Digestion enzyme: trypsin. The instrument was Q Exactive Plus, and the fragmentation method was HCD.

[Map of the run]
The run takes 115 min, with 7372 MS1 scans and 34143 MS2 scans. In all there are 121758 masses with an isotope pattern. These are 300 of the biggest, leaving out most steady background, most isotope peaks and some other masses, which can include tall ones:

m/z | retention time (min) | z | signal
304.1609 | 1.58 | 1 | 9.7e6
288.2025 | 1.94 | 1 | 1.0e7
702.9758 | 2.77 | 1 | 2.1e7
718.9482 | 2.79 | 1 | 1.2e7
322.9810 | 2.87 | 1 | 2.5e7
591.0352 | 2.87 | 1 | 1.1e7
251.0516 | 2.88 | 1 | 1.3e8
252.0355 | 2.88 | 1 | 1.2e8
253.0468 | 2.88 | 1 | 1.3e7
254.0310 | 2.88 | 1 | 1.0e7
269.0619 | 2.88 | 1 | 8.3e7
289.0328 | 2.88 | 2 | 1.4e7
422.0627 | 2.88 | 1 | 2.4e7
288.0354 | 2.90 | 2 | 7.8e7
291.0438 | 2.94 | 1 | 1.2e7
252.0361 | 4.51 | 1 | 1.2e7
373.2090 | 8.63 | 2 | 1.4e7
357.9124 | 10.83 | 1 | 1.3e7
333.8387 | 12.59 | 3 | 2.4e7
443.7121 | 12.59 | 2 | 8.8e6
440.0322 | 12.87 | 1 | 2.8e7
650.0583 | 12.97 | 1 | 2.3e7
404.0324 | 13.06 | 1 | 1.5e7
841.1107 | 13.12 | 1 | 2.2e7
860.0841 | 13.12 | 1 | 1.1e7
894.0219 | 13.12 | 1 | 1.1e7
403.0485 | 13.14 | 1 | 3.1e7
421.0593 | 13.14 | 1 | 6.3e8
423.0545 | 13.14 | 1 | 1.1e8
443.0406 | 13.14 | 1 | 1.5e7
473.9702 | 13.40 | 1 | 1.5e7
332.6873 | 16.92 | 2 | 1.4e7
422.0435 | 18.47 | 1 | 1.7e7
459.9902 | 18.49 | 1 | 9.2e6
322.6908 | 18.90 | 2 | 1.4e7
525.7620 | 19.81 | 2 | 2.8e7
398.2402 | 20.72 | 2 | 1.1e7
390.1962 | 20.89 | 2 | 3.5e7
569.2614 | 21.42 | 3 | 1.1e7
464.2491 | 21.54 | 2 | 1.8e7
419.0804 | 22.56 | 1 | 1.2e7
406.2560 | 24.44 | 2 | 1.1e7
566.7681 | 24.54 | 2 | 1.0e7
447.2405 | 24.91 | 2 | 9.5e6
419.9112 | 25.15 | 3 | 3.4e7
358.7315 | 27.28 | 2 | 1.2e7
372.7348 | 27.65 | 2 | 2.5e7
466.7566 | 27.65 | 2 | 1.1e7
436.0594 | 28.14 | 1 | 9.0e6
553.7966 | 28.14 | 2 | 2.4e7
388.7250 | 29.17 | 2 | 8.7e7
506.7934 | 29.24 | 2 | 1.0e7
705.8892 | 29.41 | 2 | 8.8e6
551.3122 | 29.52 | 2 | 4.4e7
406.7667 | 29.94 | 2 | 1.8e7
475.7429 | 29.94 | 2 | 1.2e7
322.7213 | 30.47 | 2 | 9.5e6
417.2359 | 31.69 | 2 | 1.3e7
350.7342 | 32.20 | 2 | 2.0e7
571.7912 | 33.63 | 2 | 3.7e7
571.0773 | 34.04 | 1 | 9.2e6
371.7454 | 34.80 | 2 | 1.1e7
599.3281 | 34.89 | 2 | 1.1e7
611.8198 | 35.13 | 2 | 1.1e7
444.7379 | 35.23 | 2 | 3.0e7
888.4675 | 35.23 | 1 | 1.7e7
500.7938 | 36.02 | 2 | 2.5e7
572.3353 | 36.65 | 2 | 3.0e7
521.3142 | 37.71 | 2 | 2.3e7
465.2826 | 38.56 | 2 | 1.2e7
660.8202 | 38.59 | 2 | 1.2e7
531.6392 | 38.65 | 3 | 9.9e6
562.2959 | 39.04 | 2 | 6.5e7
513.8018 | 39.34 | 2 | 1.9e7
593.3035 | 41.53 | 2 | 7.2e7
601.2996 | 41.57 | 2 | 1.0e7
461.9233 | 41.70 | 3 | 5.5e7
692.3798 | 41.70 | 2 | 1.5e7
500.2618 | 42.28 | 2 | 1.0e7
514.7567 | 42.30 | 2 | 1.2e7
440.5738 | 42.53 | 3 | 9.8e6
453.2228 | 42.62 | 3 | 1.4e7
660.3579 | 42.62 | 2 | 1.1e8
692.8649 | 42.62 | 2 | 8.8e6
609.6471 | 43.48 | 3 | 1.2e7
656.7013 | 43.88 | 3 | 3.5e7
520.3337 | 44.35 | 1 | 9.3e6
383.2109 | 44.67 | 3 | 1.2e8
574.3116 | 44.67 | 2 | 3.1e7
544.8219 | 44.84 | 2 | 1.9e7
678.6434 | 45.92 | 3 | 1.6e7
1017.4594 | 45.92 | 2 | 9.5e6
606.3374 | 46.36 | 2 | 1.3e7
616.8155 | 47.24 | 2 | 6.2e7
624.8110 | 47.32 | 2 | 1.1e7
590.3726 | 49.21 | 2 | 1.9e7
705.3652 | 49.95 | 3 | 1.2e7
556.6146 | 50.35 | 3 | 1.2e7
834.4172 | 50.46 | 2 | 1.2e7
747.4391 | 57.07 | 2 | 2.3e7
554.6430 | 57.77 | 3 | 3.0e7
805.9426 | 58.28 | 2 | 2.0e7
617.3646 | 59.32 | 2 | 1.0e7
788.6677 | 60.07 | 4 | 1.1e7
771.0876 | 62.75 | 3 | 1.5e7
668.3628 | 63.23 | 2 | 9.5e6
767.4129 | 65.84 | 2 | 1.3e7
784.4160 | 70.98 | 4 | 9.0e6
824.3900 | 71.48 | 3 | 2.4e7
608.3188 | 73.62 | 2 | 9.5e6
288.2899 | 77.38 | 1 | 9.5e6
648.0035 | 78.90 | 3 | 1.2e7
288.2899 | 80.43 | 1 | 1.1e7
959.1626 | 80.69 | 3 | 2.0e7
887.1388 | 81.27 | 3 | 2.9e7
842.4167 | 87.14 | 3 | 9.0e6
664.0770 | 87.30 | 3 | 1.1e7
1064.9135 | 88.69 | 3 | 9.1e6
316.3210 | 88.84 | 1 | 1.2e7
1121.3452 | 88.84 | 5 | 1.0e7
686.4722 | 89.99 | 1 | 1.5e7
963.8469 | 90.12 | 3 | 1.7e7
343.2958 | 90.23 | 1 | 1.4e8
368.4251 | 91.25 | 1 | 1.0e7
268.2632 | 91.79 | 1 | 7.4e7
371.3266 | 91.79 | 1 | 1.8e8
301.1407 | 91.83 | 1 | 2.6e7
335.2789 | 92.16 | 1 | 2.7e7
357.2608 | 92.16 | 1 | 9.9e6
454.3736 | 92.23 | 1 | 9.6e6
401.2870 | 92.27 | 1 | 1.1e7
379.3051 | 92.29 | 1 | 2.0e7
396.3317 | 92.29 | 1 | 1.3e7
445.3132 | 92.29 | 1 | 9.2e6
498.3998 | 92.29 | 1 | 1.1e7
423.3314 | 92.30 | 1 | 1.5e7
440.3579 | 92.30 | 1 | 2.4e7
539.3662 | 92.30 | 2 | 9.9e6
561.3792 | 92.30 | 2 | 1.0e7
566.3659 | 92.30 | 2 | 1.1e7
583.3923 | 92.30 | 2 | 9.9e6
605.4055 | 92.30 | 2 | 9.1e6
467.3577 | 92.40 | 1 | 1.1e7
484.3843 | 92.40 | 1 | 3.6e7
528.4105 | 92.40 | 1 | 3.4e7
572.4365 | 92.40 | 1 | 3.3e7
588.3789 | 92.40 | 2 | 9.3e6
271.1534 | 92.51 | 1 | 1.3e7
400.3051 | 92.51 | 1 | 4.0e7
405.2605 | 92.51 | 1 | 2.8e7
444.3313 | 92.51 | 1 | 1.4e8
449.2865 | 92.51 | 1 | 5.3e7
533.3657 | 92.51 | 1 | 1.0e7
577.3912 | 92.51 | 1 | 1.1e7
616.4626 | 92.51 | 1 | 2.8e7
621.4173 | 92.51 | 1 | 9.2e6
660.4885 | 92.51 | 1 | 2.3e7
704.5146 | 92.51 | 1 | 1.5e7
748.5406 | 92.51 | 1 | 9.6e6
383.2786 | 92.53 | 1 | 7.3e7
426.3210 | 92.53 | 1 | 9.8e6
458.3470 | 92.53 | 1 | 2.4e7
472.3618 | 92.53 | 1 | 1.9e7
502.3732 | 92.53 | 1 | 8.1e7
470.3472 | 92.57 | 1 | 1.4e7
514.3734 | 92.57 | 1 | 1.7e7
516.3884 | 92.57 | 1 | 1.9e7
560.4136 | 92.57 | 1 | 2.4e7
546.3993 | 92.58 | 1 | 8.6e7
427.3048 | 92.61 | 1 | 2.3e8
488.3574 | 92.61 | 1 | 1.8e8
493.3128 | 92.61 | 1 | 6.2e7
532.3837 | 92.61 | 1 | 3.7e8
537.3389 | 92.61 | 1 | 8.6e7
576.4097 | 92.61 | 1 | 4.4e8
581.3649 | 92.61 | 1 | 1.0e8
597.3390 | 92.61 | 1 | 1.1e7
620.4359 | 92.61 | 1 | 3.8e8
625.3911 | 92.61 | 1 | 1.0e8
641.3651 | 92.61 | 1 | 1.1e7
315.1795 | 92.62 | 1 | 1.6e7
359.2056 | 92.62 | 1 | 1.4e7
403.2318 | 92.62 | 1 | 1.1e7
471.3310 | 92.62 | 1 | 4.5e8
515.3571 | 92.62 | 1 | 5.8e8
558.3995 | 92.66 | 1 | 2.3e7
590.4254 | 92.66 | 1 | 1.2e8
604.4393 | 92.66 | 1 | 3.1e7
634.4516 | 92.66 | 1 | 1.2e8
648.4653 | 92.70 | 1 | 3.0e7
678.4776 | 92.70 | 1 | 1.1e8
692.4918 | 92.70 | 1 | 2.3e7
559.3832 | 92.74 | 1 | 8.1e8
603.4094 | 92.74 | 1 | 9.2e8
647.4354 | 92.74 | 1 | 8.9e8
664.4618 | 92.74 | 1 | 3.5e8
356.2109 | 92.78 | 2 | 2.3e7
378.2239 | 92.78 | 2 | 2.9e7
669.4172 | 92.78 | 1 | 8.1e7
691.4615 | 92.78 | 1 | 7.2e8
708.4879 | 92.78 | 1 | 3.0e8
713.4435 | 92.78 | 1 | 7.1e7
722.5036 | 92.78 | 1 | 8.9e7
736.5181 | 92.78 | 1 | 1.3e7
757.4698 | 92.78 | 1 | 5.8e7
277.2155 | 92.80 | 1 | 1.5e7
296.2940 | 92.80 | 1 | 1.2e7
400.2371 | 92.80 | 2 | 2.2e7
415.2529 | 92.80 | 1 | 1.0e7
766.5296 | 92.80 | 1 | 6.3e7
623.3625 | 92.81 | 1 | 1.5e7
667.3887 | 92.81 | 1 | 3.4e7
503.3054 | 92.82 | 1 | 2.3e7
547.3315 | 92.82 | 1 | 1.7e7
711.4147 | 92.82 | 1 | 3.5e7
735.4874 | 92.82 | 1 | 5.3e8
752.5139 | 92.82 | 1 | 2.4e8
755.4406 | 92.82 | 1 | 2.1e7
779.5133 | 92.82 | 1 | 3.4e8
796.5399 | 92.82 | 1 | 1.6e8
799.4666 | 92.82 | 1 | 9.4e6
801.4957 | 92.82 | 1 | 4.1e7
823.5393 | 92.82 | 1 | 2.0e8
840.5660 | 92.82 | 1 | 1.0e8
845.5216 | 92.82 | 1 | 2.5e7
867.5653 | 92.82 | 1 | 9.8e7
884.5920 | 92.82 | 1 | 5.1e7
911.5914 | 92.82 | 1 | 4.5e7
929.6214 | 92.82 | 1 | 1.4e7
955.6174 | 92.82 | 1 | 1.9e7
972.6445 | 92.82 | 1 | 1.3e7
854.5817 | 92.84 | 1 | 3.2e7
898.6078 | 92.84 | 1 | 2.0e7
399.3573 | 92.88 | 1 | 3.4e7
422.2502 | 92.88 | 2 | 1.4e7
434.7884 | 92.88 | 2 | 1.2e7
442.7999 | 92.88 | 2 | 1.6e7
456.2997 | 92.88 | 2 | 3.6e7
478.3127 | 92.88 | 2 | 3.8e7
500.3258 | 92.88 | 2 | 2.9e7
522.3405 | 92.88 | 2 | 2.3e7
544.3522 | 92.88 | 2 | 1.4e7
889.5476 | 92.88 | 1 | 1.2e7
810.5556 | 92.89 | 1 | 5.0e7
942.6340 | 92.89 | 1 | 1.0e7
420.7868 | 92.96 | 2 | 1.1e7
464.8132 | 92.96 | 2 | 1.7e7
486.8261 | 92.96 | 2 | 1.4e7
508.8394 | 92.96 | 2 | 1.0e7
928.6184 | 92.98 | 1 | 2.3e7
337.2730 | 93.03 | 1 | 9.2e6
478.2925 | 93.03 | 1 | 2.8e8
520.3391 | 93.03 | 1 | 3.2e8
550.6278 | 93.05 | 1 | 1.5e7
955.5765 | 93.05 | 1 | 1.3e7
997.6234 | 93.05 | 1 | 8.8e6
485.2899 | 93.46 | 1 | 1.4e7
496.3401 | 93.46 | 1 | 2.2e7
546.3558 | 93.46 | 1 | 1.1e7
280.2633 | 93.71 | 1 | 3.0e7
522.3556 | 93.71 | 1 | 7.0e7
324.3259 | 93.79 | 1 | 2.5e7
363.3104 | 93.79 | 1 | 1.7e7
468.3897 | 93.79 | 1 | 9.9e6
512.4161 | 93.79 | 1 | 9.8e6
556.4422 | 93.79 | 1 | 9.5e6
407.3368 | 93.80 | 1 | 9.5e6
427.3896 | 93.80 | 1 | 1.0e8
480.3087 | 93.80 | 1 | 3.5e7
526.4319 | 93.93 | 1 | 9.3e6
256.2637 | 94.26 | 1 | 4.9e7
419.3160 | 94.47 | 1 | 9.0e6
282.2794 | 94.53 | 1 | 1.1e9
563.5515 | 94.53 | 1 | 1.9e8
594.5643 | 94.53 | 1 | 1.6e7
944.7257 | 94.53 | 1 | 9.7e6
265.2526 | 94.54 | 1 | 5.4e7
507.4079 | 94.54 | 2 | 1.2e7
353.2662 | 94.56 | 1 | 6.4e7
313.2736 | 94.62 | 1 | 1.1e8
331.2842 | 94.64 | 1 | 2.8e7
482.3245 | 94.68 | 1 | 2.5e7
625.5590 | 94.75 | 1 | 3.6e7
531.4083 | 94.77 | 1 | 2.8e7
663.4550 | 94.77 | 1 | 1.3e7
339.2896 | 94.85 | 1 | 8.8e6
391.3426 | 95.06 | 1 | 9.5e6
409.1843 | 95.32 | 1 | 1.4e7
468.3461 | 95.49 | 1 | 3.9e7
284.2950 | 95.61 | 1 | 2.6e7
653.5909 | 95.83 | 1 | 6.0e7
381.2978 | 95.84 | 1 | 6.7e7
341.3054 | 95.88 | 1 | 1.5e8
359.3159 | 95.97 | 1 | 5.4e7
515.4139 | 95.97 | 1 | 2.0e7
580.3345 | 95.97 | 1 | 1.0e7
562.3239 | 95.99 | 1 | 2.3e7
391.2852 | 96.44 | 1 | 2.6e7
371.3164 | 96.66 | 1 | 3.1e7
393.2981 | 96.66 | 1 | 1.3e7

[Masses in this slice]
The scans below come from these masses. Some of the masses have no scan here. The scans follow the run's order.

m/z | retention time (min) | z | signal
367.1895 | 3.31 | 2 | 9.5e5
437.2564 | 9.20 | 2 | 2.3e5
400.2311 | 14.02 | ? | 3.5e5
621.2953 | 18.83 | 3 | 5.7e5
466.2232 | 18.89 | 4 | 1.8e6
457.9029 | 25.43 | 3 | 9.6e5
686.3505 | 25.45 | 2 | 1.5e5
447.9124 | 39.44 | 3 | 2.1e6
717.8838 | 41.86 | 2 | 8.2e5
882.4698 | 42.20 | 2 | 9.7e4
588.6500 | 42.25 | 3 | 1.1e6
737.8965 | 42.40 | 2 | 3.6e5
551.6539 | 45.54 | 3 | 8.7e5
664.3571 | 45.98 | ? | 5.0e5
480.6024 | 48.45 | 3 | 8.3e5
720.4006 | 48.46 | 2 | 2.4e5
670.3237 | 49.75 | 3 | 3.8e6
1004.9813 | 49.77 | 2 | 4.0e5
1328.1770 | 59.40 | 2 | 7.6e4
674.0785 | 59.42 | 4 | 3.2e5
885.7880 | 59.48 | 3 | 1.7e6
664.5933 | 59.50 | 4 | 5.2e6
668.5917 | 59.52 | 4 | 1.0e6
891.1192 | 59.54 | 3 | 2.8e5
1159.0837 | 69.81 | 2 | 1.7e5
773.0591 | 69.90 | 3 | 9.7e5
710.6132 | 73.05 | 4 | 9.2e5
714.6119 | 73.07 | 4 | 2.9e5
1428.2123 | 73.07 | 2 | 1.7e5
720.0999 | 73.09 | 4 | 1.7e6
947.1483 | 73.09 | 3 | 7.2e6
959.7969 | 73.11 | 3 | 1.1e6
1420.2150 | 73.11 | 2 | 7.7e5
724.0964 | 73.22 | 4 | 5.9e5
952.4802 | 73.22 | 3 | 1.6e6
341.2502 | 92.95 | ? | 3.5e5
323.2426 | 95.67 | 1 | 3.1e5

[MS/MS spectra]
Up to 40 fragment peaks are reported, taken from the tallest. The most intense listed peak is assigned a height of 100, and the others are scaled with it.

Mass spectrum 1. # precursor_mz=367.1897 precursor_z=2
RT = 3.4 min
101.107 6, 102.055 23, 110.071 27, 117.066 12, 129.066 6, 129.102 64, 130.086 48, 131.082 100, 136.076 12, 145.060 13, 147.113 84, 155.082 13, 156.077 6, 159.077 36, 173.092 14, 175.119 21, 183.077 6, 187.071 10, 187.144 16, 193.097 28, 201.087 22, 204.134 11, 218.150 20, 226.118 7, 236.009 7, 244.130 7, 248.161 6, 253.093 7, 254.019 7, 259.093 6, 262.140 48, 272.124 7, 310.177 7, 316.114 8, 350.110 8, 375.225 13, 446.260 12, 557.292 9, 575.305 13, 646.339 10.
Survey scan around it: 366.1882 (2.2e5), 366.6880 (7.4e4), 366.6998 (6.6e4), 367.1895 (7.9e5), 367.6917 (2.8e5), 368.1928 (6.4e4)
Interpretation: SAELGEK, 0.30; or SGE[Methyl]EVAK, 0.05; or other, 0.65
The fragments do not clearly separate these candidates.
Explained peaks for the leading candidate:
imm K 101.107
imm E 102.055
y1-H2O 129.102
y1-NH3 130.086
a2 131.082
y1 147.113
b2 159.077
y4 446.260
y5-H2O 557.292
y5 575.305
y6 646.339

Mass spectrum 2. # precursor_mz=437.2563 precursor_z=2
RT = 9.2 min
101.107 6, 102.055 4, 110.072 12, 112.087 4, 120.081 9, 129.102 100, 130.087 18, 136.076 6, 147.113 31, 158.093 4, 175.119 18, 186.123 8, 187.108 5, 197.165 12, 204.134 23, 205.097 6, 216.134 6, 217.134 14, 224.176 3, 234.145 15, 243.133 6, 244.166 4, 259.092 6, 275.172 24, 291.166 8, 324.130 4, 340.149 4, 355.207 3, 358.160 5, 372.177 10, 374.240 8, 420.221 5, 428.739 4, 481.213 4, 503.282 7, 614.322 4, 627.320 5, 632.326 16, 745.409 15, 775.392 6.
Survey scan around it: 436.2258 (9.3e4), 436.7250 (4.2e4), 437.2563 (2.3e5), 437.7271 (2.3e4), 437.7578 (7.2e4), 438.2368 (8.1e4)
Interpretation: no reliable match

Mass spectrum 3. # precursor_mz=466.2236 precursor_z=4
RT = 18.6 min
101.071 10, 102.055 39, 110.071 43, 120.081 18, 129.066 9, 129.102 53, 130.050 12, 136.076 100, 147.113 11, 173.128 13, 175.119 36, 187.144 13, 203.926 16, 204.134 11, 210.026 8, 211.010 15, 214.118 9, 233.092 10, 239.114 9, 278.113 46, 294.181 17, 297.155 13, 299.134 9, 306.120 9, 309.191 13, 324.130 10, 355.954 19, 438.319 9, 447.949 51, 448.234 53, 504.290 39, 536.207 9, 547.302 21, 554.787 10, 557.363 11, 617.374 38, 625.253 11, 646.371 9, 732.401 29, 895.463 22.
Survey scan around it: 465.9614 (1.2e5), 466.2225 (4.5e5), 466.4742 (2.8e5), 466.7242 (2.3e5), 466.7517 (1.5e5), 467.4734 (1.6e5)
Interpretation: GEHTEAEGGVYDISNKR, 0.99
Explained peaks:
imm E 102.055
imm H 110.071
imm Y 136.076
y1 175.119
internal GGV 214.118
internal HT 239.114
b3-H2O 306.120
y5(2+) 309.191
b3 324.130
y7(2+) 448.234
y4 504.290
b5-H2O 536.207
y10(2+) 554.787
y5 617.374
b6 625.253
y6 732.401
y7 895.463

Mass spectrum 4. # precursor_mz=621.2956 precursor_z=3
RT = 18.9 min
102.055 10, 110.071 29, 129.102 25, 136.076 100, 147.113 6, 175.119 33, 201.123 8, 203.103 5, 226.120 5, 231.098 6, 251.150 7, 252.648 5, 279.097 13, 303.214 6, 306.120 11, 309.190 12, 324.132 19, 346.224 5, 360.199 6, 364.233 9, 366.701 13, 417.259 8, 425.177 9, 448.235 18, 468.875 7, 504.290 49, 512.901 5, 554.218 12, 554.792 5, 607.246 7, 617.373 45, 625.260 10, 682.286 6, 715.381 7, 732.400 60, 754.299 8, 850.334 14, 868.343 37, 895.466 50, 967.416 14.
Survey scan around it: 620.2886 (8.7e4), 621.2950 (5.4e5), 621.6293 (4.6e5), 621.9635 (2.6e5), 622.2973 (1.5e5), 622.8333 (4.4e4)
Same neutral mass as scan 3, in a different charge state and at about the same time. Shared peaks include scan 3's y1, y4, y5, y5(2+), y6, y7, y7(2+) and y10(2+).
Interpretation: GEHTEAEGGVYDISNKR, 0.99
Explained peaks:
imm E 102.055
imm H 110.071
imm Y 136.076
y1 175.119
internal IS 201.123
internal TE-CO 203.103
internal TE 231.098
y4(2+) 252.648
internal YD 279.097
y2 303.214
b3-H2O 306.120
y5(2+) 309.190
b3 324.132
y6(2+) 366.701
y3 417.259
b4 425.177
y7(2+) 448.235
y4 504.290
b5 554.218
y10(2+) 554.792
b6-H2O 607.246
y5 617.373
b6 625.260
y6-NH3 715.381
y6 732.400
b7 754.299
b9-H2O 850.334
b9 868.343
y7 895.466
b10 967.416

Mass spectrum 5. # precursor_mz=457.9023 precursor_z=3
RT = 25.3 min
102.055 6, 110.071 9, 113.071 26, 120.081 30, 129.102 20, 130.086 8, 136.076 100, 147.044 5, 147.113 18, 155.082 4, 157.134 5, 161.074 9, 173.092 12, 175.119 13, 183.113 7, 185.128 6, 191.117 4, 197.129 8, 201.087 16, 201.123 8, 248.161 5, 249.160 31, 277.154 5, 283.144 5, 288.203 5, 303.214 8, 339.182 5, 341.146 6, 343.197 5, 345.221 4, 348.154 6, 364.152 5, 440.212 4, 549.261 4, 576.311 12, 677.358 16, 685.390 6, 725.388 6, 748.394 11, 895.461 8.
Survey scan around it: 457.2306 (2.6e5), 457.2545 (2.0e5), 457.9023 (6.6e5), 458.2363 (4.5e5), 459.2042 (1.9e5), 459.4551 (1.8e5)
Interpretation: no reliable match

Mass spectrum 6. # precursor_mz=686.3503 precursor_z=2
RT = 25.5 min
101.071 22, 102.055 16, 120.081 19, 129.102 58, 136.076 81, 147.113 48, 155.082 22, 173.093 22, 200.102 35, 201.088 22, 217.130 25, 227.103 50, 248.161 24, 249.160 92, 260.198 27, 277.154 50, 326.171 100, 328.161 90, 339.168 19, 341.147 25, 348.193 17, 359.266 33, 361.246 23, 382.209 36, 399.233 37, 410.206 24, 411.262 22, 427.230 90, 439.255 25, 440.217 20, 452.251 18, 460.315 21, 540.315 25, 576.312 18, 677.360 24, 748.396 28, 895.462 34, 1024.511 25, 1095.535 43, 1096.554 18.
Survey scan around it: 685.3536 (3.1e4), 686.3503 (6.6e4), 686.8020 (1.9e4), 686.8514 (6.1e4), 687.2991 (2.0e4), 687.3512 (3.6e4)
Interpretation: none found

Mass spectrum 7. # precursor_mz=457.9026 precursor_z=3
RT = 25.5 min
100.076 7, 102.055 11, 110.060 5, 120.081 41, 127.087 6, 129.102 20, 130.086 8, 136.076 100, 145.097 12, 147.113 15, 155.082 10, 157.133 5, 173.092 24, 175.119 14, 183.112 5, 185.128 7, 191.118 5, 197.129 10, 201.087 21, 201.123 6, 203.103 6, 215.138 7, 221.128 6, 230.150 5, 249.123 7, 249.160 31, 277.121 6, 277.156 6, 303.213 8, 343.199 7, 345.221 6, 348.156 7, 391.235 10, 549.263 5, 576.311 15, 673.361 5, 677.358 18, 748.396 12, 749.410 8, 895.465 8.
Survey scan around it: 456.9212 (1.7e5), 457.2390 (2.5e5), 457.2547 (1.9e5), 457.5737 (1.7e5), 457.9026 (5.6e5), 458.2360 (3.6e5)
Interpretation: no peptide assigned

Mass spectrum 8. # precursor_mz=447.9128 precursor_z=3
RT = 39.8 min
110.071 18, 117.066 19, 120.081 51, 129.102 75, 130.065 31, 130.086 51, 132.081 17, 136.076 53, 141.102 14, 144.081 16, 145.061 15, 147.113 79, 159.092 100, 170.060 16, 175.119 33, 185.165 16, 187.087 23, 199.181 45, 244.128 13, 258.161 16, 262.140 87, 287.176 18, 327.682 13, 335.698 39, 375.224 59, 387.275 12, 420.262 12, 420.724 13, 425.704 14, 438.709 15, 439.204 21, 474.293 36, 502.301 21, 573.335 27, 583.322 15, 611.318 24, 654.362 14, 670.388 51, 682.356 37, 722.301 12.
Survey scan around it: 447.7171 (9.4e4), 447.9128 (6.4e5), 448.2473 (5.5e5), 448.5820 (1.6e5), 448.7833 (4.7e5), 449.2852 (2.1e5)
Interpretation: unidentified

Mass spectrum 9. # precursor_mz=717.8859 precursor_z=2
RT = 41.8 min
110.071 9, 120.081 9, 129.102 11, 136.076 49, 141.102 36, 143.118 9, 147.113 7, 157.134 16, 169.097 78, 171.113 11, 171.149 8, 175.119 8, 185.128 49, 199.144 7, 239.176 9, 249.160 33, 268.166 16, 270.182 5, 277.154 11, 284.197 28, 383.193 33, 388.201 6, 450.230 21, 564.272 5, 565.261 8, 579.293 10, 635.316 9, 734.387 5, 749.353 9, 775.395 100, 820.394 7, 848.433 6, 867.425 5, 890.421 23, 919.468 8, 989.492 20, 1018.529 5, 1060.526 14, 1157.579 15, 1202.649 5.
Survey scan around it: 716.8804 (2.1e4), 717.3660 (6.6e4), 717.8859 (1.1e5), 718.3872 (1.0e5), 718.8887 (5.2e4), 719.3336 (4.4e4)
Interpretation: LAVVANPSHLEAVD, 0.40; or other, 0.60
Explained peaks:
imm H 110.071
a2 157.134
b2 185.128
b3 284.197
y8 867.425
b12 1202.649

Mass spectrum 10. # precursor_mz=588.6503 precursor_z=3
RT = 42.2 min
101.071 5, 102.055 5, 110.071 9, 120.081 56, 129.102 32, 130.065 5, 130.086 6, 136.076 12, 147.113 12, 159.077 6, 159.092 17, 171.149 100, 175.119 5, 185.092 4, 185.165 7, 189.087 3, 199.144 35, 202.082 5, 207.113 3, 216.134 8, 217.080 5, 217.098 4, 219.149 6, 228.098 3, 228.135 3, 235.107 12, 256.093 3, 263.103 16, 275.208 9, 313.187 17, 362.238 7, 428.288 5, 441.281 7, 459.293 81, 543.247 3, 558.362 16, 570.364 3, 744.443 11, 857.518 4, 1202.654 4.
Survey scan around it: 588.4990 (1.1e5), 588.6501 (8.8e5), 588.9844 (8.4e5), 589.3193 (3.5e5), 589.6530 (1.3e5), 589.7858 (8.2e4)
Interpretation: VVFDTGSSNLWVPSKK, 0.99
Explained peaks:
imm F 120.081
y1-H2O 129.102
y1-NH3 130.086
y1 147.113
internal TG 159.077
imm W 159.092
a2 171.149
internal PS 185.092
internal DT-CO 189.087
b2 199.144
internal SN 202.082
internal SK 216.134
internal DT 217.080
internal NL 228.135
internal FD-CO 235.107
internal FD 263.103
y2 275.208
internal PSK 313.187
y3 362.238
y4-H2O 441.281
y4 459.293
y5 558.362
y6 744.443
y7 857.518
y11 1202.654

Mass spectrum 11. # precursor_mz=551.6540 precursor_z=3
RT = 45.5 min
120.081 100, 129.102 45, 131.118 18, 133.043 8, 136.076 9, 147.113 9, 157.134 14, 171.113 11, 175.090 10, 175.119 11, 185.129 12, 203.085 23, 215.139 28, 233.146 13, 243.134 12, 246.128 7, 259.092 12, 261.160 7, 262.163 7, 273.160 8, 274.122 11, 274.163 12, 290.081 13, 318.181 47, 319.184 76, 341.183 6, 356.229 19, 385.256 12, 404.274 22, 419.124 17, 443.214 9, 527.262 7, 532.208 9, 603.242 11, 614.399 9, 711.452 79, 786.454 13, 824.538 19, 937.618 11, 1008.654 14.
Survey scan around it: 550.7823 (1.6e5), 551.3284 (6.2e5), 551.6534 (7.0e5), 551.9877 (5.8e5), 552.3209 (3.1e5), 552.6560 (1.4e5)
Interpretation: IC[Carbamidomethyl]EE[Methyl]VAIIPTKPLR, 0.40; or IC[Carbamidomethyl]E[Methyl]EVAIIPTKPLR, 0.40; or other, 0.20
The fragments leave the site open.
Explained peaks for the leading candidate:
imm C(cam) 133.043
y1 175.119
a2 246.128
b2 274.122
y6(2+) 356.229
y3 385.256
internal EE[Methyl]VA 443.214
internal C[Carbamidomethyl]EE[Methyl]V 532.208
y5 614.399
y6 711.452
y7 824.538
y8 937.618
y9 1008.654

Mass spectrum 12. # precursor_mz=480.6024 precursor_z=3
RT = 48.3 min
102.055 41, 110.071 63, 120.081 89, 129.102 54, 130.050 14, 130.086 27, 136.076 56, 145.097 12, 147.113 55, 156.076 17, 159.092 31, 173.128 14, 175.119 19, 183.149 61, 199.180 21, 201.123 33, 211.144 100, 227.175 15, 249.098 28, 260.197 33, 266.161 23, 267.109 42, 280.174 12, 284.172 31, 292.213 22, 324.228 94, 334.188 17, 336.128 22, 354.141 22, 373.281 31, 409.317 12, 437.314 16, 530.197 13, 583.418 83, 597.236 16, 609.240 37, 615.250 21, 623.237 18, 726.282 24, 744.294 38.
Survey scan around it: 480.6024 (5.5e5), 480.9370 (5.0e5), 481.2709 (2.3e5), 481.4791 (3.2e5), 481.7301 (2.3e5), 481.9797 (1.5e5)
Interpretation: EHSFNELPILIK, 0.99
Explained peaks:
a1 102.055
imm H 110.071
imm F 120.081
y1-H2O 129.102
y1-NH3 130.086
y1 147.113
internal LP-CO 183.149
internal IL-CO 199.180
internal LP 211.144
internal IL 227.175
b2-H2O 249.098
y2 260.197
b2 267.109
y5(2+) 292.213
internal LPI 324.228
b3-H2O 336.128
b3 354.141
y3 373.281
internal LPIL 437.314
y5 583.418
b5-H2O 597.236
b5 615.250
b6-H2O 726.282
b6 744.294

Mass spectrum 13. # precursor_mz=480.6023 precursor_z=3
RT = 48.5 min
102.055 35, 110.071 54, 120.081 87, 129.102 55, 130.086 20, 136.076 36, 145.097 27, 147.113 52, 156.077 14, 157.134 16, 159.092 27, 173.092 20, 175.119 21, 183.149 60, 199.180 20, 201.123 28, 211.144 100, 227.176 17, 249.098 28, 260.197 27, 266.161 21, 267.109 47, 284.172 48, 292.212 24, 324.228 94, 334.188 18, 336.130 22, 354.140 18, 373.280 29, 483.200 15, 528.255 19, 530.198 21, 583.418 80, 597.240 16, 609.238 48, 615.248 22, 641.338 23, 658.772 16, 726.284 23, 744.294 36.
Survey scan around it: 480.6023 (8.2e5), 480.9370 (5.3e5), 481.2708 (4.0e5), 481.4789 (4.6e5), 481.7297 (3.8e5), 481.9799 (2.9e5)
The same precursor as scan 12 and at about the same time. Shared peaks include scan 12's b3, b5, b6, y1, y2, y3, y5 and y5(2+).
Interpretation: EHSFNELPILIK, 0.99
Explained peaks:
a1 102.055
imm H 110.071
imm F 120.081
y1-H2O 129.102
y1-NH3 130.086
y1 147.113
internal LP-CO 183.149
internal IL-CO 199.180
internal LP 211.144
internal IL 227.176
b2-H2O 249.098
y2 260.197
b2 267.109
y5(2+) 292.212
internal LPI 324.228
b3-H2O 336.130
b3 354.140
y3 373.280
b4-H2O 483.200
y5 583.418
b5-H2O 597.240
b5 615.248
b6-H2O 726.284
b6 744.294

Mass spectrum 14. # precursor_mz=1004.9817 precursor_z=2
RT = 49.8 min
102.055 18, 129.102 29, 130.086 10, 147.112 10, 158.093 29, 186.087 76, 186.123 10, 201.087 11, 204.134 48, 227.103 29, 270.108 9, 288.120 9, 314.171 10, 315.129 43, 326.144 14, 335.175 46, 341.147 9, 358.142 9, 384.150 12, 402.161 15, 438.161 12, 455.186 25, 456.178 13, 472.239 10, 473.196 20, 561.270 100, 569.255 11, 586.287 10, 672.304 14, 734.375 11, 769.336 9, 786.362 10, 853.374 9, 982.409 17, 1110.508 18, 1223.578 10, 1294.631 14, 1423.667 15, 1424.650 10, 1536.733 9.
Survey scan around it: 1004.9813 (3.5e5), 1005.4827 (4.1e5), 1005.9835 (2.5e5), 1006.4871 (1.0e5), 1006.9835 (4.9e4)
Interpretation: NAESAIEALKEYEPEMGK, 0.99
Explained peaks:
imm E 102.055
y1-H2O 129.102
y1-NH3 130.086
y1 147.112
a2 158.093
b2 186.087
y2-H2O 186.123
internal AE 201.087
y2 204.134
internal EP 227.103
internal AES-H2O 270.108
internal AES 288.120
internal AIE 314.171
b3 315.129
y3 335.175
internal PEM 358.142
b4-H2O 384.150
b4 402.161
b5-H2O 455.186
b5-NH3 456.178
b5 473.196
y5 561.270
b6-NH3 569.255
b6 586.287
y6-H2O 672.304
b8-NH3 769.336
b8 786.362
y7 853.374
y8 982.409
y9 1110.508
y10 1223.578
y11 1294.631
y12 1423.667
y13 1536.733

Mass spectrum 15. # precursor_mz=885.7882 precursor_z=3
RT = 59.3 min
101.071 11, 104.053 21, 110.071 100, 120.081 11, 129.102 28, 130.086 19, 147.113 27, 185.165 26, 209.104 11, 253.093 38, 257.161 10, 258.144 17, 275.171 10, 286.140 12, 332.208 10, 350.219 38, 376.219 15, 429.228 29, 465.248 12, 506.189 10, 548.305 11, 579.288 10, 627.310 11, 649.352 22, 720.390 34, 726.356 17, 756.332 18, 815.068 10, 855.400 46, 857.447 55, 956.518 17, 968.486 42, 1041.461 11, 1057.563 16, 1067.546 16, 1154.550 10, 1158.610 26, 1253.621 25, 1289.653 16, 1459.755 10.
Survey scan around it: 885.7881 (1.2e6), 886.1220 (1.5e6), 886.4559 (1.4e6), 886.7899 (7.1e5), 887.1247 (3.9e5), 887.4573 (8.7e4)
Interpretation: VIHDNFEIVEGLMTTVHATTATQK, 0.99
Explained peaks:
imm Q 101.071
imm M 104.053
imm H 110.071
imm F 120.081
y1-H2O 129.102
y1-NH3 130.086
y1 147.113
a2 185.165
internal HA 209.104
internal HD 253.093
y2-H2O 257.161
y2-NH3 258.144
y2 275.171
internal VEG 286.140
b3-H2O 332.208
b3 350.219
y3 376.219
y8(2+) 429.228
b4 465.248
internal DNFE 506.189
y5 548.305
b5 579.288
b11(2+) 627.310
y6 649.352
y7 720.390
b6 726.356
y22(3+) 815.068
b7 855.400
y8 857.447
y9 956.518
b8 968.486
y10 1057.563
b9 1067.546
y11 1158.610
b11 1253.621
y12 1289.653
y14 1459.755

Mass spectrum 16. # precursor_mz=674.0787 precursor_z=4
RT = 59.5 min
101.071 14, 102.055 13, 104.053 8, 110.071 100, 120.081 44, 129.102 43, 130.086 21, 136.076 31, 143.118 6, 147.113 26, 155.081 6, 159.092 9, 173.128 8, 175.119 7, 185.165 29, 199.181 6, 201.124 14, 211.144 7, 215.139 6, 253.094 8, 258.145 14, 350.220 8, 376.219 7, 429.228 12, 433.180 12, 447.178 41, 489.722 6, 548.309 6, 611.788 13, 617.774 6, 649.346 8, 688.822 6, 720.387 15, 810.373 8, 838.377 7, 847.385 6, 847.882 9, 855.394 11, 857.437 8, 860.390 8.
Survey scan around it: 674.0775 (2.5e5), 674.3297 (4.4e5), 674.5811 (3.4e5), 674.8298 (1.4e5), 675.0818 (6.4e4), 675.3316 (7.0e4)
Interpretation: VIHDNFEIVEGLMTTVHATTATQK + a calcium ion in place of two protons (+37.947 Da) (site open), 0.40; or other, 0.60
Explained peaks:
imm Q 101.071
imm E 102.055
imm M 104.053
imm H 110.071
imm F 120.081
y1-H2O 129.102
y1-NH3 130.086
y1 147.113
internal TV-CO 173.128
a2 185.165
internal TV 201.124
internal HD 253.094
y2-NH3 258.145
b3 350.220
y3 376.219
y8(2+) 429.228
y5 548.309
b10(2+) 617.774
y6 649.346
y7 720.387
b7-NH3 838.377
b7 855.394
y8 857.437
b15-H2O(2+) 860.390

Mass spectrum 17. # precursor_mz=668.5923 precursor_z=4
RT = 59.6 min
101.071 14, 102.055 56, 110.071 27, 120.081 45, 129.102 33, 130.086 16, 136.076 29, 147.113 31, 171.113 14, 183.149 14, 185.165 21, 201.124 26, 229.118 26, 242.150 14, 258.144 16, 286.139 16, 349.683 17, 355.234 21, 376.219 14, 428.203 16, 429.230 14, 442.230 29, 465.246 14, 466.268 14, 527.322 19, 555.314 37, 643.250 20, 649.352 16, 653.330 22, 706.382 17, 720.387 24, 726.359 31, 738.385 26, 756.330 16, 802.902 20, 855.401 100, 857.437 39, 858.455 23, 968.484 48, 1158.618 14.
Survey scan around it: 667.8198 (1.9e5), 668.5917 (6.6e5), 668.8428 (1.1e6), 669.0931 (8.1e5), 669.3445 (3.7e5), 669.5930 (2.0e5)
Relative to scan 15, this peptide measures about 16.00 Da heavier. Shared peaks include that scan's b8, y1, y3, y6, y7, y8, y8(2+) and y11.
Interpretation: VIHDNFEIVEGLM[Oxidation]TTVHATTATQK, 0.99
Explained peaks:
imm Q 101.071
imm E 102.055
imm H 110.071
imm F 120.081
y1-H2O 129.102
y1-NH3 130.086
y1 147.113
internal GL 171.113
a2 185.165
internal TV 201.124
internal VE 229.118
y2-NH3 258.144
internal VEG 286.139
y3 376.219
b7(2+) 428.203
y8(2+) 429.230
b4 465.246
y6 649.352
y12(2+) 653.330
y14-CH4SO(2+) 706.382
y7 720.387
b6 726.359
y14(2+) 738.385
y15(2+) 802.902
b7 855.401
y8 857.437
b8 968.484
y11 1158.618

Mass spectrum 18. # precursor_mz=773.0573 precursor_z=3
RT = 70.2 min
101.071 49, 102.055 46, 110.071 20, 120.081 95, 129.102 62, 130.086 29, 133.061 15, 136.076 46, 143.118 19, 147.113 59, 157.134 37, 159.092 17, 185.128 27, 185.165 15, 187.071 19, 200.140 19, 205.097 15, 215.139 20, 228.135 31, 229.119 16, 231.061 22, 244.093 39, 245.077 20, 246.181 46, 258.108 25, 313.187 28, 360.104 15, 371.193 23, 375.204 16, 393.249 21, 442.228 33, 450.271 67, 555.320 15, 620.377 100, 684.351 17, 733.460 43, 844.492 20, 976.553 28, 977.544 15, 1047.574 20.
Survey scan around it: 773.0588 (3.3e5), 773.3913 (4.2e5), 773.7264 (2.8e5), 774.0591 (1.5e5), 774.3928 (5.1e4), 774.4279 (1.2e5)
Interpretation: ALQELENIDDEADQLGIGFVK, 0.99
Explained peaks:
imm Q 101.071
imm E 102.055
imm F 120.081
y1-H2O 129.102
y1-NH3 130.086
y1 147.113
a2 157.134
b2 185.128
internal AD 187.071
internal NI-CO 200.140
internal GF 205.097
internal NI 228.135
internal ID 229.119
internal DD 231.061
internal EN 244.093
internal DE 245.077
y2 246.181
internal QE 258.108
b3 313.187
internal DDE 360.104
internal LQE 371.193
internal GIGF 375.204
y3 393.249
b4 442.228
y4 450.271
b5 555.320
y6 620.377
b6 684.351
y7 733.460
y8-NH3 844.492
y9 976.553
y10 1047.574

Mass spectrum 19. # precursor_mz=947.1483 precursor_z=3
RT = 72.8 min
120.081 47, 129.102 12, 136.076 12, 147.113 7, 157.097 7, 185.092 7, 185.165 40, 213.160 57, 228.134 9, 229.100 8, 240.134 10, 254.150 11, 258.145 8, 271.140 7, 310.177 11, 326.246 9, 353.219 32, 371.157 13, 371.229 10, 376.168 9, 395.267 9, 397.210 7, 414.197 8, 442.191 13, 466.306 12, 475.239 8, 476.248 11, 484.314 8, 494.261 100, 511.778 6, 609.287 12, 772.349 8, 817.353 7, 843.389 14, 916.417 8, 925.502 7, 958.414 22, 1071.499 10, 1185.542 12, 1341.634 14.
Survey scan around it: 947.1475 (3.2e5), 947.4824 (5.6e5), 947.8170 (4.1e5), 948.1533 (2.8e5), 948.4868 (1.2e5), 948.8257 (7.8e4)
Interpretation: VIISAPSADAPMFVVGVNLDAYDPSYK, 0.99
Explained peaks:
imm F 120.081
y1-H2O 129.102
imm Y 136.076
y1 147.113
internal VG 157.097
internal PS 185.092
a2 185.165
b2 213.160
internal NL 228.134
internal PM 229.100
internal GVN 271.140
y2 310.177
b3 326.246
internal PSAD 371.157
internal PMF 376.168
b4-H2O 395.267
y3 397.210
internal NLDA 414.197
internal PSADA 442.191
b5-H2O 466.306
internal PMFV 475.239
y4-H2O 476.248
b5 484.314
y4 494.261
y5 609.287
y6 772.349
y7 843.389
b10 925.502
y8 958.414
y9 1071.499
y10 1185.542
y12 1341.634

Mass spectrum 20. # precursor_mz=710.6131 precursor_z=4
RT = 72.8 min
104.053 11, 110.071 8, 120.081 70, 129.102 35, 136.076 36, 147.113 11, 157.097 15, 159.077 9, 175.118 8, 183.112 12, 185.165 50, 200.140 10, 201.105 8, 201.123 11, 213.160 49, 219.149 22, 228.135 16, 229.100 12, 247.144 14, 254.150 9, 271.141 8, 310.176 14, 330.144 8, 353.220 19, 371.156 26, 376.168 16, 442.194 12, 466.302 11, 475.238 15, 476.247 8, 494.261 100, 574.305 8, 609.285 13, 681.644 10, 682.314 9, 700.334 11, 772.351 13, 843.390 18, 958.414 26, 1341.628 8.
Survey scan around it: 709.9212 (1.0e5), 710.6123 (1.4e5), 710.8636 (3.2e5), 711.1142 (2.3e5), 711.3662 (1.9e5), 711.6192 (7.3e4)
Same neutral mass as scan 19, in a different charge state and at about the same time. Recurring here: that scan's y1, y2, y4, y5, y6, y7, y8 and y12.
Interpretation: VIISAPSADAPMFVVGVNLDAYDPSYK, 0.90
Explained peaks:
imm M 104.053
imm F 120.081
y1-H2O 129.102
imm Y 136.076
y1 147.113
internal VG 157.097
internal SA 159.077
internal IS-H2O 183.112
a2 185.165
internal NL-CO 200.140
internal PM-CO 201.105
internal IS 201.123
b2 213.160
internal FV-CO 219.149
internal NL 228.135
internal PM 229.100
internal FV 247.144
internal GVN 271.141
y2 310.176
internal PSAD 371.156
internal PMF 376.168
internal PSADA 442.194
b5-H2O 466.302
internal PMFV 475.238
y4-H2O 476.247
y4 494.261
internal PMFVV 574.305
y5 609.285
y6 772.351
y7 843.390
y8 958.414
y12 1341.628

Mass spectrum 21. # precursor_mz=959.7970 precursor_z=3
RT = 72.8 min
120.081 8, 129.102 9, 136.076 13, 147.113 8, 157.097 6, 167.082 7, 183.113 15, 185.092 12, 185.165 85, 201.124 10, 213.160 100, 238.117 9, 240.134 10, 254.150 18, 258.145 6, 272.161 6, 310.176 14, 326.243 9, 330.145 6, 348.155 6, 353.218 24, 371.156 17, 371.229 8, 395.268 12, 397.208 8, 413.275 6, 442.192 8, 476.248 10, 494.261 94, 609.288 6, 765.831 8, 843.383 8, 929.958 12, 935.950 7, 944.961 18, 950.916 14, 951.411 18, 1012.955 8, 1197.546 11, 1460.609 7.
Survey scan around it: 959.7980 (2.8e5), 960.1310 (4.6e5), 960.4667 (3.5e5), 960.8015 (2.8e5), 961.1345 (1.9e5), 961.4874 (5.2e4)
Interpretation: VIISAPSADAPMFVVGVNLDAYDPSYK with a calcium ion in place of two protons (+37.947 Da); the site is not settled, 0.40; or other, 0.60
Explained peaks:
imm F 120.081
y1-H2O 129.102
imm Y 136.076
y1 147.113
internal VG 157.097
internal PS-H2O 167.082
internal IS-H2O 183.113
internal PS 185.092
a2 185.165
internal IS 201.124
b2 213.160
internal ISA-H2O 254.150
internal ISA 272.161
y2 310.176
b3 326.243
internal PSY-H2O 330.145
internal PSY 348.155
internal PSAD 371.156
b4-H2O 395.268
y3 397.208
b4 413.275
internal PSADA 442.192
y4-H2O 476.248
y4 494.261
y5 609.288
y7 843.383
y22(2+) 1197.546

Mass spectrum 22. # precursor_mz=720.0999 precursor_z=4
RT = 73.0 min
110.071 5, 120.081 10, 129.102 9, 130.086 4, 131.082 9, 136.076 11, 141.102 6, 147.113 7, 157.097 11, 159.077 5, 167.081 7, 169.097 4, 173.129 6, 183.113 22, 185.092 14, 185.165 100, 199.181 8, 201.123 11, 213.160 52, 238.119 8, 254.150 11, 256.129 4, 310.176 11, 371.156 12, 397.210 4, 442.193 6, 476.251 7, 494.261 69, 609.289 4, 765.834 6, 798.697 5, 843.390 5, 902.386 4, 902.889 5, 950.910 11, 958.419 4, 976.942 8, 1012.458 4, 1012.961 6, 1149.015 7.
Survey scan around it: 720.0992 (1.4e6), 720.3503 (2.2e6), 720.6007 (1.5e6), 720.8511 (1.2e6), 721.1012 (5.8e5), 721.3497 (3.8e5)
Interpretation: VIISAPSADAPMFVVGVNLDAYDPSYK, carrying a calcium ion in place of two protons (+37.947 Da) at an undetermined site, 0.40; or other, 0.60
Explained peaks:
imm F 120.081
y1-H2O 129.102
y1-NH3 130.086
internal SA-CO 131.082
imm Y 136.076
internal AP-CO 141.102
y1 147.113
internal VG 157.097
internal SA 159.077
internal PS-H2O 167.081
internal AP 169.097
internal IS-CO 173.129
internal IS-H2O 183.113
internal PS 185.092
a2 185.165
internal IS 201.123
b2 213.160
internal SAP-H2O 238.119
internal SAP 256.129
y2 310.176
internal PSAD 371.156
y3 397.210
internal PSADA 442.193
y4-H2O 476.251
y4 494.261
y5 609.289
y7 843.390
y17(2+) 976.942
y18(2+) 1012.458
y18(2+) 13C 1012.961
y21(2+) 1149.015

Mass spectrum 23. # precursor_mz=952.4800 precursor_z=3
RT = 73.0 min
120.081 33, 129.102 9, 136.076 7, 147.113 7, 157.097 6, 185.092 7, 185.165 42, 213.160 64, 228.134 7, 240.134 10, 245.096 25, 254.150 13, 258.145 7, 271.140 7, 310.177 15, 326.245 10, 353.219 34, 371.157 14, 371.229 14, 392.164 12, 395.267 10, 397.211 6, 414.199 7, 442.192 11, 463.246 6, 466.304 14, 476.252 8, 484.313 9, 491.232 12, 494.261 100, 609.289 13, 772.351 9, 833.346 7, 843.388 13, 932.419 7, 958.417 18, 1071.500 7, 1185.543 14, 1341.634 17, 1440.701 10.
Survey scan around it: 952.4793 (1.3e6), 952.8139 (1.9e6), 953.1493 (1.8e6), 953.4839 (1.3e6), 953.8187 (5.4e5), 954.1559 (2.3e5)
Against scan 20, the neutral mass is about 15.99 Da heavier. Recurring here: that scan's y1, y2, y4, y5, y6, y7, y8 and y12.
Interpretation: VIISAPSADAPM[Oxidation]FVVGVNLDAYDPSYK, 0.98
Explained peaks:
imm F 120.081
y1-H2O 129.102
imm Y 136.076
y1 147.113
internal VG 157.097
internal PS 185.092
a2 185.165
b2 213.160
internal NL 228.134
internal PM[Oxidation] 245.096
internal GVN 271.140
y2 310.177
b3 326.245
internal PSAD 371.157
internal PM[Oxidation]F 392.164
b4-H2O 395.267
y3 397.211
internal NLDA 414.199
internal PSADA 442.192
b5-H2O 466.304
y4-H2O 476.252
b5 484.313
internal PM[Oxidation]FV 491.232
y4 494.261
y5 609.289
y6 772.351
y7 843.388
y8 958.417
y9 1071.500
y10 1185.543
y12 1341.634
y13 1440.701

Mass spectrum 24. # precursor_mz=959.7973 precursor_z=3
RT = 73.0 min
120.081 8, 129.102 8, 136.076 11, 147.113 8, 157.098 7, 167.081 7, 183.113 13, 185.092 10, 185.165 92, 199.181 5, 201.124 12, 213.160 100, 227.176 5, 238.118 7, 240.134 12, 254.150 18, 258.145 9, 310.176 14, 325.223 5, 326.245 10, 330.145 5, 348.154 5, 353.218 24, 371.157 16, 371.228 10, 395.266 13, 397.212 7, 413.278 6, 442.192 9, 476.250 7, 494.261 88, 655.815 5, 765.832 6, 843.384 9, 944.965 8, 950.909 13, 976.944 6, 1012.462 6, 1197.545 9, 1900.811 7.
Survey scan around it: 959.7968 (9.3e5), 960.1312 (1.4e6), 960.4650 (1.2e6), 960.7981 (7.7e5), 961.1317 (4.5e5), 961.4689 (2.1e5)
Interpretation: none found

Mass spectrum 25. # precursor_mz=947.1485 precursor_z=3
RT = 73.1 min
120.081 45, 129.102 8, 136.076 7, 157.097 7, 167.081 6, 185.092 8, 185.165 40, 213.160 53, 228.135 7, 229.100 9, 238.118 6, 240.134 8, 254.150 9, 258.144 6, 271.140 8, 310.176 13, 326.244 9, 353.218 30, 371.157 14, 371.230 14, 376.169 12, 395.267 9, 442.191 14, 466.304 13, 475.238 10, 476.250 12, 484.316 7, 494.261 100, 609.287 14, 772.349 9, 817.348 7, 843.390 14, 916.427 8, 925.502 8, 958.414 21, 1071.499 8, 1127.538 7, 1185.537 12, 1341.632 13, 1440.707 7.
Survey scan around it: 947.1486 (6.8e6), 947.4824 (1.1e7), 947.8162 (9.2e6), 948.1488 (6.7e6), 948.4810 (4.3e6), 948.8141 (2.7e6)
Same neutral mass as scan 20, in a different charge state and at about the same time. Recurring here: scan 20's b2, y2, y4, y5, y6, y7, y8 and y12.
Interpretation: VIISAPSADAPMFVVGVNLDAYDPSYK, 0.99
Explained peaks:
imm F 120.081
y1-H2O 129.102
imm Y 136.076
internal VG 157.097
internal PS-H2O 167.081
internal PS 185.092
a2 185.165
b2 213.160
internal NL 228.135
internal PM 229.100
internal GVN 271.140
y2 310.176
b3 326.244
internal PSAD 371.157
internal PMF 376.169
b4-H2O 395.267
internal PSADA 442.191
b5-H2O 466.304
internal PMFV 475.238
y4-H2O 476.250
b5 484.316
y4 494.261
y5 609.287
y6 772.349
y7 843.390
b10 925.502
y8 958.414
y9 1071.499
y10 1185.537
y12 1341.632
y13 1440.707

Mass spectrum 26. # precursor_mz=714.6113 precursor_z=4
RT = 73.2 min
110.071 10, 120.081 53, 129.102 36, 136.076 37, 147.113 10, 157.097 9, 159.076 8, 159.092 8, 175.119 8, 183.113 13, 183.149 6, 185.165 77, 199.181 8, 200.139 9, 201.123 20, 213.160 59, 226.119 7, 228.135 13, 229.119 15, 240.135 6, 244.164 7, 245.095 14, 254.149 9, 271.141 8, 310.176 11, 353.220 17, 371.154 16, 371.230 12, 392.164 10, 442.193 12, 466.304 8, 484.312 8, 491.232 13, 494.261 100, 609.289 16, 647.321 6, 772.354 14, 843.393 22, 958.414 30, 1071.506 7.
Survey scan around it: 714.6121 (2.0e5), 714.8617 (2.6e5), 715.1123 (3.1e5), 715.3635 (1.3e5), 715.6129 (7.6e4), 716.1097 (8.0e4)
Same neutral mass as scan 23, at another charge and at about the same time. Recurring here: scan 23's y1, y2, y4, y5, y6, y7, y8 and y9.
Interpretation: VIISAPSADAPM[Oxidation]FVVGVNLDAYDPSYK, 0.90
Explained peaks:
imm F 120.081
y1-H2O 129.102
imm Y 136.076
y1 147.113
internal VG 157.097
internal SA 159.076
internal IS-H2O 183.113
a2 185.165
internal NL-CO 200.139
internal IS 201.123
b2 213.160
internal NL 228.135
internal LD 229.119
internal PM[Oxidation] 245.095
internal GVN 271.141
y2 310.176
internal PSAD 371.154
internal PM[Oxidation]F 392.164
internal PSADA 442.193
b5-H2O 466.304
b5 484.312
internal PM[Oxidation]FV 491.232
y4 494.261
y5 609.289
internal PM[Oxidation]FVVG 647.321
y6 772.354
y7 843.393
y8 958.414
y9 1071.506

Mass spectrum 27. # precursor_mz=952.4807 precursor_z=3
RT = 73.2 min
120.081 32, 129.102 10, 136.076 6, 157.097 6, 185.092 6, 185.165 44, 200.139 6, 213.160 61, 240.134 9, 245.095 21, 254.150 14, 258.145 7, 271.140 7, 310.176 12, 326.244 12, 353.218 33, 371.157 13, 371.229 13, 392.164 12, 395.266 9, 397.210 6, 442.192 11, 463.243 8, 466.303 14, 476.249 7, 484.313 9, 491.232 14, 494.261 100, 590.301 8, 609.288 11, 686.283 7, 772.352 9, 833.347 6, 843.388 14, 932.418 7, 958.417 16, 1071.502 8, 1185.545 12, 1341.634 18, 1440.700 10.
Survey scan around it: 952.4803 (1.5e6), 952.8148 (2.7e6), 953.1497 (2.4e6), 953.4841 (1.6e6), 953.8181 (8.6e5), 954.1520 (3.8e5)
Same precursor as scan 23 and at about the same time. The peaks in common include scan 23's y5, y6, y7, y8, y9, y10, y12 and y13.
Interpretation: VIISAPSADAPM[Oxidation]FVVGVNLDAYDPSYK, 0.98
Explained peaks:
imm F 120.081
y1-H2O 129.102
imm Y 136.076
internal VG 157.097
internal PS 185.092
a2 185.165
b2 213.160
internal PM[Oxidation] 245.095
internal GVN 271.140
y2 310.176
b3 326.244
internal PSAD 371.157
internal PM[Oxidation]F 392.164
b4-H2O 395.266
y3 397.210
internal PSADA 442.192
b5-H2O 466.303
y4-H2O 476.249
b5 484.313
internal PM[Oxidation]FV 491.232
y4 494.261
internal PM[Oxidation]FVV 590.301
y5 609.288
y6 772.352
y7 843.388
y8 958.417
y9 1071.502
y10 1185.545
y12 1341.634
y13 1440.700

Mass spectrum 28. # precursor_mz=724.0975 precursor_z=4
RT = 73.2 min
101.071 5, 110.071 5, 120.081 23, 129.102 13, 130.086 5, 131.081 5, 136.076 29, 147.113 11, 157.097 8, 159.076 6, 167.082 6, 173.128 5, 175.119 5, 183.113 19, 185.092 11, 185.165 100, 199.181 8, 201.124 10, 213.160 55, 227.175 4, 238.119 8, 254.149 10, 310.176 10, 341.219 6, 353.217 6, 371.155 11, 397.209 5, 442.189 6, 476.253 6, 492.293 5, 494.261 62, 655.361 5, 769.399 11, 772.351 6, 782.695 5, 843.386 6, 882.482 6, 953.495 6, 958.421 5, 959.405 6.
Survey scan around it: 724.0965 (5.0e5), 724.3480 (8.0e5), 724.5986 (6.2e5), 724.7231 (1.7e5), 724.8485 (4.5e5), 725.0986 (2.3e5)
Interpretation: VIISAPSADAPM[Oxidation]FVVGVNLDAYDPSYK + a calcium ion in place of two protons (+37.947 Da) (site open), 0.30; or other, 0.70
Explained peaks:
imm F 120.081
y1-H2O 129.102
y1-NH3 130.086
internal SA-CO 131.081
imm Y 136.076
y1 147.113
internal VG 157.097
internal SA 159.076
internal PS-H2O 167.082
internal IS-CO 173.128
internal IS-H2O 183.113
internal PS 185.092
a2 185.165
internal II-CO 199.181
internal IS 201.124
b2 213.160
internal II 227.175
y2 310.176
internal PSAD 371.155
y3 397.209
y4-H2O 476.253
y4 494.261
y6 772.351
y7 843.386

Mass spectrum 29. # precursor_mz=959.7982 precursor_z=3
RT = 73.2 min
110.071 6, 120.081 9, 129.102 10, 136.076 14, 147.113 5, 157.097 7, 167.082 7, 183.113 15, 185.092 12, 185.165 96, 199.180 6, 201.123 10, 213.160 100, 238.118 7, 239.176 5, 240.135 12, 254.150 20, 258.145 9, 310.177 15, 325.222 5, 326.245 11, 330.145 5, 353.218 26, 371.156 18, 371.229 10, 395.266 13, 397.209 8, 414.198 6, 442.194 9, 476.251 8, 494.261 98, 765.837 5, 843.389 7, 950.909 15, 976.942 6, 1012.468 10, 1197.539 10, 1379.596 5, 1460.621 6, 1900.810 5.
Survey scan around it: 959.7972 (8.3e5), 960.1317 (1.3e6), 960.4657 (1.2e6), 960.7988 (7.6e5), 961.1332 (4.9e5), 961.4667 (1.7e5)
Interpretation: not identified

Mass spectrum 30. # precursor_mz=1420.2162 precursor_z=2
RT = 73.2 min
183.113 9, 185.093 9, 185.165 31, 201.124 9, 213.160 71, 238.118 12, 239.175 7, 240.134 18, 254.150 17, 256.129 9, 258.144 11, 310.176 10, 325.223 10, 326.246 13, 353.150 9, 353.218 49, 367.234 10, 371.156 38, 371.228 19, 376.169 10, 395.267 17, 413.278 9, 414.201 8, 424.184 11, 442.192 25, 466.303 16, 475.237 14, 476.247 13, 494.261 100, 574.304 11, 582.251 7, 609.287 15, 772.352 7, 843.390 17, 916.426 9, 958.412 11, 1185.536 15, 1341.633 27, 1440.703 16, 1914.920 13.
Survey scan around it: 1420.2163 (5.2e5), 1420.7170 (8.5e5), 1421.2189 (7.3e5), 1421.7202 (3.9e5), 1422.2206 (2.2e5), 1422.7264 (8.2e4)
The same neutral mass as scan 19, in a different charge state and at about the same time. Recurring here: that scan's y2, y4, y5, y6, y7, y8, y10 and y12.
Interpretation: VIISAPSADAPMFVVGVNLDAYDPSYK, 0.99
Explained peaks:
internal IS-H2O 183.113
internal PS 185.093
a2 185.165
internal IS 201.124
b2 213.160
internal SAP-H2O 238.118
internal SAP 256.129
y2 310.176
b3 326.246
internal PSAD 371.156
internal PMF 376.169
b4-H2O 395.267
b4 413.278
internal NLDA 414.201
internal PSADA 442.192
b5-H2O 466.303
internal PMFV 475.237
y4-H2O 476.247
y4 494.261
internal PMFVV 574.304
y5 609.287
y6 772.352
y7 843.390
y8 958.412
y10 1185.536
y12 1341.633
y13 1440.703
y17 1914.920

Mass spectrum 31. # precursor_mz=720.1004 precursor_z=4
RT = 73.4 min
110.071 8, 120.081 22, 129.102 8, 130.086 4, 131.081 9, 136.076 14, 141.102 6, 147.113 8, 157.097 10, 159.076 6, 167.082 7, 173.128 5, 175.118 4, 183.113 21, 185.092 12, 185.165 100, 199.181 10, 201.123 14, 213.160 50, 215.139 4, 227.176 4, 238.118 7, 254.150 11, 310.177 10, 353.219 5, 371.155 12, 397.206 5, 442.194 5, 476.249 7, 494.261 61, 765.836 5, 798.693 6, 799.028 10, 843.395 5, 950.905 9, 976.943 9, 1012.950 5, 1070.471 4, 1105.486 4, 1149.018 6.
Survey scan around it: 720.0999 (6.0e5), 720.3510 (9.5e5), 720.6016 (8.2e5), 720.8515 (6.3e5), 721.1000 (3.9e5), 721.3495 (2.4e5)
Interpretation: VIISAPSADAPMFVVGVNLDAYDPSYK, carrying a calcium ion in place of two protons (+37.947 Da) at an undetermined site, 0.40; or other, 0.60
Explained peaks:
imm F 120.081
y1-H2O 129.102
y1-NH3 130.086
internal SA-CO 131.081
imm Y 136.076
y1 147.113
internal VG 157.097
internal SA 159.076
internal PS-H2O 167.082
internal IS-CO 173.128
internal IS-H2O 183.113
internal PS 185.092
a2 185.165
internal II-CO 199.181
internal IS 201.123
b2 213.160
internal II 227.176
y2 310.177
internal PSAD 371.155
y3 397.206
internal PSADA 442.194
y4-H2O 476.249
y4 494.261
y7 843.395
y17(2+) 976.943
y20(2+) 1105.486
y21(2+) 1149.018

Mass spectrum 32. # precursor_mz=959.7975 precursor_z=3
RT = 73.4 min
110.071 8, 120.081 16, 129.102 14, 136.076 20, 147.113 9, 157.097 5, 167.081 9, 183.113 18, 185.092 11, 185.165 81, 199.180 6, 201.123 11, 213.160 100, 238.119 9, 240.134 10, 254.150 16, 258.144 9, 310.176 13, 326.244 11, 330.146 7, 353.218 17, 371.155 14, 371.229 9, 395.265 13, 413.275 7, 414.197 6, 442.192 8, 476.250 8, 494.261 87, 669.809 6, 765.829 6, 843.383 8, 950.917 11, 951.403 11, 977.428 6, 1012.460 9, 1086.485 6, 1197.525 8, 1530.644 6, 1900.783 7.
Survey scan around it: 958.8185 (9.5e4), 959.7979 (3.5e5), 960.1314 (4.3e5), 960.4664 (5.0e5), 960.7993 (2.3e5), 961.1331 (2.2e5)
Interpretation: VIISAPSADAPMFVVGVNLDAYDPSYK with a calcium ion in place of two protons (+37.947 Da); the site is not settled, 0.40; or other, 0.60
Explained peaks:
imm F 120.081
y1-H2O 129.102
imm Y 136.076
y1 147.113
internal VG 157.097
internal PS-H2O 167.081
internal IS-H2O 183.113
internal PS 185.092
a2 185.165
internal IS 201.123
b2 213.160
y2 310.176
b3 326.244
internal PSAD 371.155
b4-H2O 395.265
b4 413.275
internal PSADA 442.192
y4-H2O 476.250
y4 494.261
y7 843.383
y18(2+) 1012.460
y22(2+) 1197.525

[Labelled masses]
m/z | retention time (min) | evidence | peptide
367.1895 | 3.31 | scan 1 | SAELGEK (only a guess)
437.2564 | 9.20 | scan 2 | unknown
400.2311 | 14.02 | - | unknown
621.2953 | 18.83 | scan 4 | GEHTEAEGGVYDISNKR
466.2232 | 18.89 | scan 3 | GEHTEAEGGVYDISNKR
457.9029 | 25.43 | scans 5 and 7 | unknown
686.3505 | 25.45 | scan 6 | unknown
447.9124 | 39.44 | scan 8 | unknown
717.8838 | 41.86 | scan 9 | LAVVANPSHLEAVD (only a guess)
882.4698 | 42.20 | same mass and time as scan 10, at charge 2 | VVFDTGSSNLWVPSKK
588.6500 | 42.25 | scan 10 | VVFDTGSSNLWVPSKK
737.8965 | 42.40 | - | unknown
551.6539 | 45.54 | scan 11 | IC[Carbamidomethyl]EE[Methyl]VAIIPTKPLR (only a guess)
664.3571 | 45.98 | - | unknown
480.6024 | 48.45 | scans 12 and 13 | EHSFNELPILIK
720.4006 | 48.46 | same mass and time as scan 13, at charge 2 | EHSFNELPILIK
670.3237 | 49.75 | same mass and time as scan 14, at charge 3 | NAESAIEALKEYEPEMGK
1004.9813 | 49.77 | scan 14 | NAESAIEALKEYEPEMGK
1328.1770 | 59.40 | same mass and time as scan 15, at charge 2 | VIHDNFEIVEGLMTTVHATTATQK
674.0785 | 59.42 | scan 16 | VIHDNFEIVEGLMTTVHATTATQK plus a calcium ion in place of two protons (+37.947 Da), site not determined (only a guess)
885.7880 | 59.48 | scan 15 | VIHDNFEIVEGLMTTVHATTATQK
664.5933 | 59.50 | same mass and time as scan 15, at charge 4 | VIHDNFEIVEGLMTTVHATTATQK
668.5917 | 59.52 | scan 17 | VIHDNFEIVEGLM[Oxidation]TTVHATTATQK
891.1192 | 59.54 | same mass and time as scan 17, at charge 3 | VIHDNFEIVEGLM[Oxidation]TTVHATTATQK
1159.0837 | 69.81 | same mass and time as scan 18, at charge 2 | ALQELENIDDEADQLGIGFVK
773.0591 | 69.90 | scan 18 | ALQELENIDDEADQLGIGFVK
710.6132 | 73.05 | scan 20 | VIISAPSADAPMFVVGVNLDAYDPSYK
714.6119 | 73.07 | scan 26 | VIISAPSADAPM[Oxidation]FVVGVNLDAYDPSYK
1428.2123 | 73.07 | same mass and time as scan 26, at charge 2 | VIISAPSADAPM[Oxidation]FVVGVNLDAYDPSYK
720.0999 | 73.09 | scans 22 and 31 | VIISAPSADAPMFVVGVNLDAYDPSYK with a calcium ion in place of two protons (+37.947 Da) (unlocalised) (only a guess)
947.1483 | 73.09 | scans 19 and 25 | VIISAPSADAPMFVVGVNLDAYDPSYK
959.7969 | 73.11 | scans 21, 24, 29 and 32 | VIISAPSADAPMFVVGVNLDAYDPSYK and a calcium ion in place of two protons (+37.947 Da), position not fixed by the fragments (only a guess)
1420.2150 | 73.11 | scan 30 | VIISAPSADAPMFVVGVNLDAYDPSYK
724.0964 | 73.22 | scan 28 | VIISAPSADAPM[Oxidation]FVVGVNLDAYDPSYK plus a calcium ion in place of two protons (+37.947 Da), site not determined (only a guess)
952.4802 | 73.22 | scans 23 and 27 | VIISAPSADAPM[Oxidation]FVVGVNLDAYDPSYK
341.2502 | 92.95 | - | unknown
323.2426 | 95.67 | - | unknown